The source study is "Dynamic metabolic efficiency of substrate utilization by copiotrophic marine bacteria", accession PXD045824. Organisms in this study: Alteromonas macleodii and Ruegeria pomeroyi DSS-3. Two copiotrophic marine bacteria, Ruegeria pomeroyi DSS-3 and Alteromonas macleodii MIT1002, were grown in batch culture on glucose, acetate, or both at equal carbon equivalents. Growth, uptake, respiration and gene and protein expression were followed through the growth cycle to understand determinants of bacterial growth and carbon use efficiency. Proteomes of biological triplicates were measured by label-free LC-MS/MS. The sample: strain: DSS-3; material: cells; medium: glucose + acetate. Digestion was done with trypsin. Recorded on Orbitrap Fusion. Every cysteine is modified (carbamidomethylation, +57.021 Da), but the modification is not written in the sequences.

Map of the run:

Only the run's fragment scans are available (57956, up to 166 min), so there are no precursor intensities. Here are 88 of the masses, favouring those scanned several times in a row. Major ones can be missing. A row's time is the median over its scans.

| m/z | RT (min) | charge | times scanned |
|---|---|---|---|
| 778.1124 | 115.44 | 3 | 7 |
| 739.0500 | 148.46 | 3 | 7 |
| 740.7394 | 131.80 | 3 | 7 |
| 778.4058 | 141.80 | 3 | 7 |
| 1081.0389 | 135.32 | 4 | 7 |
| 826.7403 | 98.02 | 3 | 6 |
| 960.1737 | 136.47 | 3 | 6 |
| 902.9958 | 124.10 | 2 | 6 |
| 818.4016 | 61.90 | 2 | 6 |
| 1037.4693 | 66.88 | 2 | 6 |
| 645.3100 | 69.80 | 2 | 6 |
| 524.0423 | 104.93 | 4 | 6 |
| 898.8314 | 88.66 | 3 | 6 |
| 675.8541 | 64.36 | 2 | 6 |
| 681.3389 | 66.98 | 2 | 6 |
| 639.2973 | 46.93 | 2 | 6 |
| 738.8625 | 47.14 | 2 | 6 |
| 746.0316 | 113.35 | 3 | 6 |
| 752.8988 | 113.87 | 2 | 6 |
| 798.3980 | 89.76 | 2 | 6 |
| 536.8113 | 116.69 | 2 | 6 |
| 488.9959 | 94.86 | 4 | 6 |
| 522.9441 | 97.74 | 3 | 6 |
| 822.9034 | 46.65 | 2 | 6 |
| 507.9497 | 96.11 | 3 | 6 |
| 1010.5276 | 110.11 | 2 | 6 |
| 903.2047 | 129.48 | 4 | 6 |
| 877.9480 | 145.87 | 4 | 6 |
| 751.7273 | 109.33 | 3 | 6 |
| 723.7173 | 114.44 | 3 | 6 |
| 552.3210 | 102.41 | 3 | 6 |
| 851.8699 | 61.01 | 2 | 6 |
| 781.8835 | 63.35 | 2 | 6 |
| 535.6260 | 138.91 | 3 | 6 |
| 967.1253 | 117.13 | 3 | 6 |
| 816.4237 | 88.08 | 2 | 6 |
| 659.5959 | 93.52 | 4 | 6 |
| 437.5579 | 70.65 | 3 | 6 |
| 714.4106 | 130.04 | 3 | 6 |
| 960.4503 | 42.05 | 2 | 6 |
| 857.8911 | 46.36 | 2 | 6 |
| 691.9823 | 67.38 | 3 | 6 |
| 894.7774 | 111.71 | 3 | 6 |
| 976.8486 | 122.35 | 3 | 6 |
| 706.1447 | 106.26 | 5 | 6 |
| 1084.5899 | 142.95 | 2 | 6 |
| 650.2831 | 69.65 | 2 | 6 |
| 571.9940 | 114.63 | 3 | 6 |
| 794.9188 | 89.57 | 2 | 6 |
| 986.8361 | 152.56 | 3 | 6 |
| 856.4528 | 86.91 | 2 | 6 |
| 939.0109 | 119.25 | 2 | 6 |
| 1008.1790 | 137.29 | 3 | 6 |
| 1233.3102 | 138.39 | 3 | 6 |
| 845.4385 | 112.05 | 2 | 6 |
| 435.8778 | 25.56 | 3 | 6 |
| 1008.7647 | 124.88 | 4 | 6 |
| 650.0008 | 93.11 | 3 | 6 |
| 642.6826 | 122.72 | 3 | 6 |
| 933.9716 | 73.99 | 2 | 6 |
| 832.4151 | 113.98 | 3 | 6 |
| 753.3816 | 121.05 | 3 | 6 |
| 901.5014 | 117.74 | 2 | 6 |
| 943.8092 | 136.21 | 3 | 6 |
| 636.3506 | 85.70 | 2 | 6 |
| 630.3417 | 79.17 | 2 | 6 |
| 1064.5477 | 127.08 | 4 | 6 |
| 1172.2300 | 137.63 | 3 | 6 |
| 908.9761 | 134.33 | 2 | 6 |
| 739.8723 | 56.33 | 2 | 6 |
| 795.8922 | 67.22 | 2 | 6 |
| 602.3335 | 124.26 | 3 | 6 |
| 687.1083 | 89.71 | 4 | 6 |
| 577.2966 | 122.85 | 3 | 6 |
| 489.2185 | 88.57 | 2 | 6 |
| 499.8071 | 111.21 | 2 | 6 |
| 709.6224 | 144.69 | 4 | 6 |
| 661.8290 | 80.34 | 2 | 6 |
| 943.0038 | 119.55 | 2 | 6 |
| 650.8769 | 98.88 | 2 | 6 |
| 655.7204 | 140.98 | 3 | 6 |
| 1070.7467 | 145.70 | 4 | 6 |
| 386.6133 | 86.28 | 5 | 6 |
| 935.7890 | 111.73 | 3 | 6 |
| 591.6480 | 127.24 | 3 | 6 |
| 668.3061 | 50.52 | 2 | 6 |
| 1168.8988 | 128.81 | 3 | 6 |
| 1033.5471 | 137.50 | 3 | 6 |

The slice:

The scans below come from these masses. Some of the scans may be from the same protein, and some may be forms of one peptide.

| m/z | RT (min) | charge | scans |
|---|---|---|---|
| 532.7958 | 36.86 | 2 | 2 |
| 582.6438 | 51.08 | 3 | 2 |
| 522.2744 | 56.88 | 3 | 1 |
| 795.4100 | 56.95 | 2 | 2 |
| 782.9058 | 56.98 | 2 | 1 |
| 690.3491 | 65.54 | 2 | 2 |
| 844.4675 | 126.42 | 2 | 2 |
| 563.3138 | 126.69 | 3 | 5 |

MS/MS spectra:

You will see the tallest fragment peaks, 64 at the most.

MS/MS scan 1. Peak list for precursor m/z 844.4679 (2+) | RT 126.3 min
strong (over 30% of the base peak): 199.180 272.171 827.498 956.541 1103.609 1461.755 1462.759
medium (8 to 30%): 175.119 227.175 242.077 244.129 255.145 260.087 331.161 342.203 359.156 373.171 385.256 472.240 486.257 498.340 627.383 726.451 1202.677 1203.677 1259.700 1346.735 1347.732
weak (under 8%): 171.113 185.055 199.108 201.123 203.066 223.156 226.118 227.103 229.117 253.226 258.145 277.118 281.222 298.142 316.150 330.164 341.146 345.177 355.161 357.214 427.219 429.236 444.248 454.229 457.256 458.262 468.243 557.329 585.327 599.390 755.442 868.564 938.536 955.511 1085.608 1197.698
Annotated peaks: y1 175.119; y2 272.171; y3 385.256; y4 498.340; y5 627.383; y6 726.451; y7 827.498; y8 956.541; y9 1103.609; y10 1202.677; y11 1259.700; y12 1346.735; y13 1461.755; b2 227.175; b3 342.203; b4 429.236; b5 486.257; b6 585.327; y2-17 255.145; y8-18 938.536; y9-18 1085.608; b5-18 468.243; a2 199.180; a5 458.262; a6 557.329; internal DS-18 185.055; internal TV 201.123; internal DS 203.066; internal SGV-18 226.118; internal LD 229.117; internal DSG-18 242.077; internal SGV 244.129; internal DSG 260.087; internal FE 277.118; internal LDS-18 298.142; internal LDS 316.150; internal ETV 330.164; internal DSGV 359.156; internal LDSG 373.171; y10 isotope 1203.677; y12 isotope 1347.732; y13 isotope 1462.759
Top candidate: LLDSGVFETVELIPR
ID confidence: 99%

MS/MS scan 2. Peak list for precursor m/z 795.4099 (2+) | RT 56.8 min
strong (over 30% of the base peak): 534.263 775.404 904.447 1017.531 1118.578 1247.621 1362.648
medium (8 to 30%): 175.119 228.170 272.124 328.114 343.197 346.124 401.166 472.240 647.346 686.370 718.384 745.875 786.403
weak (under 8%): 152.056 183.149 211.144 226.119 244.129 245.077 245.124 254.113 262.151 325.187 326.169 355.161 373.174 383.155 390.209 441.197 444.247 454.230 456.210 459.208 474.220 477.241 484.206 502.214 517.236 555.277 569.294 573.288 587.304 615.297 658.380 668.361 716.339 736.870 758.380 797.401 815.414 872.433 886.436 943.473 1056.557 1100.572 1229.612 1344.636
Annotated peaks: y1 175.119; y2 262.151; y3 390.209; y4 477.241; y5 534.263; y6 647.346; y7 718.384; y8 775.404; y9 904.447; y10 1017.531; y11 1118.578; y12 1247.621; y13 1362.648; y14^2 745.875; b2 228.170; b3 343.197; b4 472.240; b5 573.288; b6 686.370; b7 815.414; b8 872.433; b9 943.473; b10 1056.557; y2-17 245.124; y5-17 517.236; y8-17 758.380; y9-18 886.436; y11-18 1100.572; y12-18 1229.612; y13-18 1344.636; y14-18^2 736.870; b2-17 211.144; b3-18 325.187; b3-17 326.169; b4-18 454.230; b5-18 555.277; b6-18 668.361; b7-18 797.401; a4 444.247; a6 658.380; p-18^2 786.403; internal KD 244.129; internal DE 245.077; internal DET-18 328.114; internal DET 346.124; internal KDE-18 355.161; internal KDE 373.174; internal DETL 459.208; internal KDET 474.220
Top candidate: VKDETLEGAIGSQSR
ID confidence: 99%

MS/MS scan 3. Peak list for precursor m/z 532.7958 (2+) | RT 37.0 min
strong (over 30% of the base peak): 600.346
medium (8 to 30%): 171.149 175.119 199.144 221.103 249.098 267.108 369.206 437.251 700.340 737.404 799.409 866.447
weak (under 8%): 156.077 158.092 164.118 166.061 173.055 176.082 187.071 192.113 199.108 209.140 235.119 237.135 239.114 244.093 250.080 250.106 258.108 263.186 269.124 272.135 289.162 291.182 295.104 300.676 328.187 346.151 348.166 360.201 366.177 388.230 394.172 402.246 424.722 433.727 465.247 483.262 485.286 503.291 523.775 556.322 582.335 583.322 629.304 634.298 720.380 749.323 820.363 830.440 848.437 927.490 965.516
Annotated peaks: y1 175.119; y2 289.162; y3 402.246; y4 503.291; y5 600.346; y5^2 300.676; y6 737.404; y6^2 369.206; y7 866.447; y7^2 433.727; y8 965.516; y8^2 483.262; b2 199.144; b3 328.187; b4 465.247; y1-17 158.092; y2-17 272.135; y4-18 485.286; y5-18 582.335; y5-17 583.322; y6-17 720.380; y6-18^2 360.201; y7-18 848.437; y7-18^2 424.722; a2 171.149; a4 437.251; internal PT 199.108; internal HP 235.119; internal EH-28 239.114; internal EH-18 249.098; internal EH 267.108; internal VEH-18 348.166; internal VEH 366.177
Top candidate: VVEHPTINR
ID confidence: 99%

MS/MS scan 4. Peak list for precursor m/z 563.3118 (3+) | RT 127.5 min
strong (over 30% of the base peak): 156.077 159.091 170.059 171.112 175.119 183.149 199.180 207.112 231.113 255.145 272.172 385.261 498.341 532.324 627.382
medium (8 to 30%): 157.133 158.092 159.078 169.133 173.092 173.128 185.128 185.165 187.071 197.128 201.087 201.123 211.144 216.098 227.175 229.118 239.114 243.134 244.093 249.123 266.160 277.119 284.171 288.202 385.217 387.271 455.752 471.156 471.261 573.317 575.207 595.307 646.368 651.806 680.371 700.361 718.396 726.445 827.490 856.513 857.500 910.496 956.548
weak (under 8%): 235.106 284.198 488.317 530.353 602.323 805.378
Same neutral mass as scan 1, at another charge. Recurring here: that scan's y1, y2, y3, y4, y5, y6, y7 and y8.
Annotated peaks: y1 175.119; y2 272.172; y3 385.261; y4 498.341; y5 627.382; y6 726.445; y7 827.490; y8 956.548; b2 227.175; y1-17 158.092; y2-17 255.145; a2 199.180
Top candidate: LLDSGVFETVELIPR
ID confidence: 99%

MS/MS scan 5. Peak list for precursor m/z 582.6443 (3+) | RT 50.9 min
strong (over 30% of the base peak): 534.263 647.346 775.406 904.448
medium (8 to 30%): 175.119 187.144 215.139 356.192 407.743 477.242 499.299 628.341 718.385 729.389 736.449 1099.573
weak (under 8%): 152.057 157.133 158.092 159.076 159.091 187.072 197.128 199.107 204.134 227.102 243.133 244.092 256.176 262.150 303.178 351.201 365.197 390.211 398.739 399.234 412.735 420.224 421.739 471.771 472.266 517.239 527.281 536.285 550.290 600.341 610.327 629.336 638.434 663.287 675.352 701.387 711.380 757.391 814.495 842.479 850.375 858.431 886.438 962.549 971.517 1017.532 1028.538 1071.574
Relative to scan 2, the neutral mass is about 156.11 Da heavier. Recurring here: scan 2's y3, y4, y5, y6, y7, y8, y9 and y10. Shifted by that mass: that scan's b3 to 499.299 (b4 here), b4 to 628.341 (b5 here), b5 to 729.389 (b6 here), b6 to 842.479 (b7 here), b7 to 971.517 (b8 here).
Annotated peaks: y1 175.119; y2 262.150; y3 390.211; y4 477.242; y5 534.263; y6 647.346; y7 718.385; y8 775.406; y9 904.448; y10 1017.532; b2 256.176; b4 499.299; b5 628.341; b6 729.389; b6^2 365.197; b7 842.479; b7^2 421.739; b8 971.517; b9 1028.538; b10 1099.573; b10^2 550.290; y1-17 158.092; y5-17 517.239; y6-18 629.336; y8-18 757.391; y9-18 886.438; b5-18 610.327; b6-18 711.380; b6-18^2 356.192; b7-18^2 412.735; a10 1071.574; internal EG-28 159.076; internal EG 187.072; internal TL-28 187.144; internal TL-18 197.128; internal TL 215.139; internal LE 243.133
Top candidate: RVKDETLEGAIGSQSR
ID confidence: 99%

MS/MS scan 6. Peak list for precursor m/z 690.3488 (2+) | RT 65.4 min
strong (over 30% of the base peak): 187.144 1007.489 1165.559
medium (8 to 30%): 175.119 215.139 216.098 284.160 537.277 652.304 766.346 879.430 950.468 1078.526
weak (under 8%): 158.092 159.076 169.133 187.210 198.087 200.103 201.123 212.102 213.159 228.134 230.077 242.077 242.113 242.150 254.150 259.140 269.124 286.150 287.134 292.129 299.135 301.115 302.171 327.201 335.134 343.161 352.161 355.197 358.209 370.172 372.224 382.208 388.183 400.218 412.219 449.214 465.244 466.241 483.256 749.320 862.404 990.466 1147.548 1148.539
Annotated peaks: y1 175.119; y3 466.241; y4 537.277; y5 652.304; y6 766.346; y7 879.430; y8 950.468; y9 1007.489; y10 1078.526; y11 1165.559; b2 215.139; b3 302.171; y1-17 158.092; y2-17 286.150; y3-17 449.214; y6-17 749.320; y7-17 862.404; y9-17 990.466; y11-18 1147.548; y11-17 1148.539; b3-18 284.160; b4-18 355.197; b5-18 412.219; b6-18 483.256; a2 187.144; internal SA 159.076; internal SAG-18 198.087; internal AGA 200.103; internal IS 201.123; internal SAG 216.098; internal LN 228.134; internal ND 230.077; internal GAL 242.150; internal SAGA 287.134; internal YQ 292.129; internal NDA 301.115; internal LND 343.161
Top candidate: TISAGALNDAYQR
ID confidence: 99%

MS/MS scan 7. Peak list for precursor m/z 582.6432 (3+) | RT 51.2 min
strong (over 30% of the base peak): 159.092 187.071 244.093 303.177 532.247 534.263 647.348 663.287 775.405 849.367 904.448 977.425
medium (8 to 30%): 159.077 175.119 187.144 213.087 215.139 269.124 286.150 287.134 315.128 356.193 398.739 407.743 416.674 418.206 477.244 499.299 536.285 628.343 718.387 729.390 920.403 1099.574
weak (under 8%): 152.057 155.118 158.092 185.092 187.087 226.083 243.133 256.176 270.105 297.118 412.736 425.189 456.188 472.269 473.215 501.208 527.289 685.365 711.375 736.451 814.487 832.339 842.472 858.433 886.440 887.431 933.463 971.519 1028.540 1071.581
Same precursor as scan 5 and at about the same time. The peaks in common include that scan's b10, y1, y4, y5, y6, y7, y8 and y9.
Annotated peaks: y1 175.119; y4 477.244; y5 534.263; y6 647.348; y7 718.387; y8 775.405; y9 904.448; b2 256.176; b4 499.299; b5 628.343; b6 729.390; b7 842.472; b8 971.519; b9 1028.540; b10 1099.574; y1-17 158.092; y9-18 886.440; b6-18 711.375; b6-18^2 356.193; b7-18^2 412.736; a10 1071.581
Top candidate: RVKDETLEGAIGSQSR
ID confidence: 99%
Another precursor seems to contribute: GEGAWMNDQR, charge 2, m/z 582.25; its peaks: b2 187.071; b3 244.093; y2 303.177; b4 315.128; y3 418.206; b5 501.208; y4 532.247; y5 663.287; y6 849.367; y7 920.403; y8 977.425

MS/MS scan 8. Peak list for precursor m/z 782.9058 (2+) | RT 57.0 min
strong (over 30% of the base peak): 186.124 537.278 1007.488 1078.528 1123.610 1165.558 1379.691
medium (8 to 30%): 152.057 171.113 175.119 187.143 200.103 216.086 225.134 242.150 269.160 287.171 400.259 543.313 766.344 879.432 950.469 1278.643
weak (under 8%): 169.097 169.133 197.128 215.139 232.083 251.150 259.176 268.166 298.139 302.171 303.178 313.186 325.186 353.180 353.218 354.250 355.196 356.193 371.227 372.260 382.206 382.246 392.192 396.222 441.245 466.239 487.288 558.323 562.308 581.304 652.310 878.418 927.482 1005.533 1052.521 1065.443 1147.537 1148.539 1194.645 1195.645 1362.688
Compared with scan 6, the neutral mass is about 185.11 Da heavier. Shared peaks include scan 6's y4, y5, y6, y7, y8, y9, y10 and y11. Moved by the same mass: that scan's b2 to 400.259 (b4 here), b3 to 487.288 (b5 here).
Annotated peaks: y1 175.119; y2 303.178; y3 466.239; y4 537.278; y5 652.310; y6 766.344; y7 879.432; y8 950.469; y9 1007.488; y10 1078.528; y11 1165.558; y12 1278.643; y13 1379.691; b2 186.124; b3 287.171; b4 400.259; b5 487.288; b6 558.323; y11-17 1148.539; b2-17 169.097; b3-18 269.160; b4-18 382.246; a3 259.176; a4 372.260; internal TI-28 187.143; internal TI-18 197.128; internal AGA 200.103; internal TI 215.139; internal TIS 302.171; internal AGAL 313.186; internal GALN 356.193
Top candidate: GKTISAGALNDAYQR
ID confidence: 99%
Another precursor seems to contribute: GLAQAPVGQAQPEAVK, charge 2, m/z 782.43; its peaks: b2 171.113; b3 242.150; b5 441.245; y5 543.313; y11 1123.610; y12 1194.645

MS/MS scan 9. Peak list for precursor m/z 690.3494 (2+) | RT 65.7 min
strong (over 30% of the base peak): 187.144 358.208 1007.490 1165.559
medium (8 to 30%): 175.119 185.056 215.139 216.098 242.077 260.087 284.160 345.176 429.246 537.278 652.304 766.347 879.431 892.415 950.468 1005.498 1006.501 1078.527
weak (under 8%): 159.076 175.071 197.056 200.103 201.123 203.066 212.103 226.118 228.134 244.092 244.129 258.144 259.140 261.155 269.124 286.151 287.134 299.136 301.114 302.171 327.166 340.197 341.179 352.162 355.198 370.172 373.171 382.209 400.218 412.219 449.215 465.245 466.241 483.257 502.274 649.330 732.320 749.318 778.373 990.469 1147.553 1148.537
The same precursor as scan 6 and at about the same time. The peaks in common include scan 6's y4, y5, y6, y7, y8, y9, y10 and y11.
Annotated peaks: y1 175.119; y3 466.241; y4 537.278; y5 652.304; y6 766.347; y7 879.431; y8 950.468; y9 1007.490; y10 1078.527; y11 1165.559; b2 215.139; b3 302.171; y2-17 286.151; y3-17 449.215; y6-17 749.318; y9-17 990.469; y11-18 1147.553; y11-17 1148.537; b3-18 284.160; b4-18 355.198; b5-18 412.219; b6-18 483.257; a2 187.144; internal SA 159.076; internal AGA 200.103; internal IS 201.123; internal SAG 216.098; internal LN 228.134; internal SAGA 287.134; internal NDA 301.114
Top candidate: TISAGALNDAYQR
ID confidence: 99%
Another precursor seems to contribute: DSGILNEGYAPNK, charge 2, m/z 689.33; its peaks: b2 203.066; b3 260.087; y2 261.155; y3 358.208; b4 373.171; y4 429.246; y6 649.330; y7 778.373; y8 892.415; y9 1005.498

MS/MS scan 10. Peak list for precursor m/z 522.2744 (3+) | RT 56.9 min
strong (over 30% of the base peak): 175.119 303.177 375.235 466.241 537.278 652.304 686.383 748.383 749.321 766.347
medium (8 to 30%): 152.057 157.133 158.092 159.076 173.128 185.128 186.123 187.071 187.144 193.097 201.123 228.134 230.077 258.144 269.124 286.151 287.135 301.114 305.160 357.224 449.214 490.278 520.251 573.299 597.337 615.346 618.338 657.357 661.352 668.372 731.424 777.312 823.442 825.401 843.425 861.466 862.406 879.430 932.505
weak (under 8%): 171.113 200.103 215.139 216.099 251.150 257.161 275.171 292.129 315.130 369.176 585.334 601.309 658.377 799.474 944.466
The same neutral mass as scan 8, at another charge and at about the same time. The peaks in common include that scan's b2, y1, y2, y3, y4, y5, y6 and y7.
Annotated peaks: y1 175.119; y2 303.177; y3 466.241; y4 537.278; y5 652.304; y6 766.347; y7 879.430; b2 186.123; b7 615.346; b8 686.383; b9 799.474; y1-17 158.092; y2-17 286.151; y3-17 449.214; y4-17 520.251; y6-17 749.321; y7-17 862.406; b7-18 597.337; b8-18 668.372; internal AL-28 157.133; internal SA 159.076; internal IS-28 173.128; internal AL 185.128; internal DA 187.071; internal TI-28 187.144; internal AGA 200.103; internal IS 201.123; internal TI 215.139; internal SAG 216.099; internal LN 228.134; internal ND 230.077; internal SAGA 287.135; internal YQ 292.129; internal NDA 301.114
Top candidate: GKTISAGALNDAYQR
ID confidence: 99%

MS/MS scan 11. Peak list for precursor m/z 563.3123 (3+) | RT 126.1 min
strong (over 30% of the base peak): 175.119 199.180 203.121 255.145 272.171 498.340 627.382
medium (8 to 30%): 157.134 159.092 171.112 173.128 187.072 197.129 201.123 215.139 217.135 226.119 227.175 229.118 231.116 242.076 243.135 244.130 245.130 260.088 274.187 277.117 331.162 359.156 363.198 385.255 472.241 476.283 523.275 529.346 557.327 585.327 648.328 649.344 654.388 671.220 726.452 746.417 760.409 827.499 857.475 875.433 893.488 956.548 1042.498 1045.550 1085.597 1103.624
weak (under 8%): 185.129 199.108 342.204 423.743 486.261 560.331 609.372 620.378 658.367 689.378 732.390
Same precursor as scan 4. Recurring here: that scan's y1, y2, y3, y4, y5, y6, y7 and y8.
Annotated peaks: y1 175.119; y2 272.171; y3 385.255; y4 498.340; y5 627.382; y6 726.452; y7 827.499; y8 956.548; y9 1103.624; b2 227.175; b3 342.204; b5 486.261; b6 585.327; b7 732.390; y2-17 255.145; y5-18 609.372; y9-18 1085.597; a2 199.180; a6 557.327; internal TV-28 173.128; internal TV 201.123; internal EL-28 215.139; internal SGV-18 226.119; internal LD 229.118; internal DSG-18 242.076; internal EL 243.135; internal SGV 244.130; internal DSG 260.088; internal FE 277.117; internal DSGV 359.156
Top candidate: LLDSGVFETVELIPR
ID confidence: 99%

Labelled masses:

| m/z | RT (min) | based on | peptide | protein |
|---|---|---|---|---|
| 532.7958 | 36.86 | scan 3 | VVEHPTINR | bamA |
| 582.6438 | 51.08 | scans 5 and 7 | RVKDETLEGAIGSQSR | bamA |
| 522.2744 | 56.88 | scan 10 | GKTISAGALNDAYQR | bamA |
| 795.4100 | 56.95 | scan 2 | VKDETLEGAIGSQSR | bamA |
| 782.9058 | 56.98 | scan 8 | GKTISAGALNDAYQR | bamA |
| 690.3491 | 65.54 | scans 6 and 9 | TISAGALNDAYQR | bamA |
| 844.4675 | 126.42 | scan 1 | LLDSGVFETVELIPR | bamA |
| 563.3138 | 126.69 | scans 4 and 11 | LLDSGVFETVELIPR | bamA |

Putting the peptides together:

- Scans 1, 2, 3, 4, 5, 6, 7, 8, 9, 10 and 11: 6 peptides of Outer membrane protein assembly factor BamA (bamA, Q5LSU6). These scans cover residues 75-104, 112-120 and 128-143 of its 787 residues.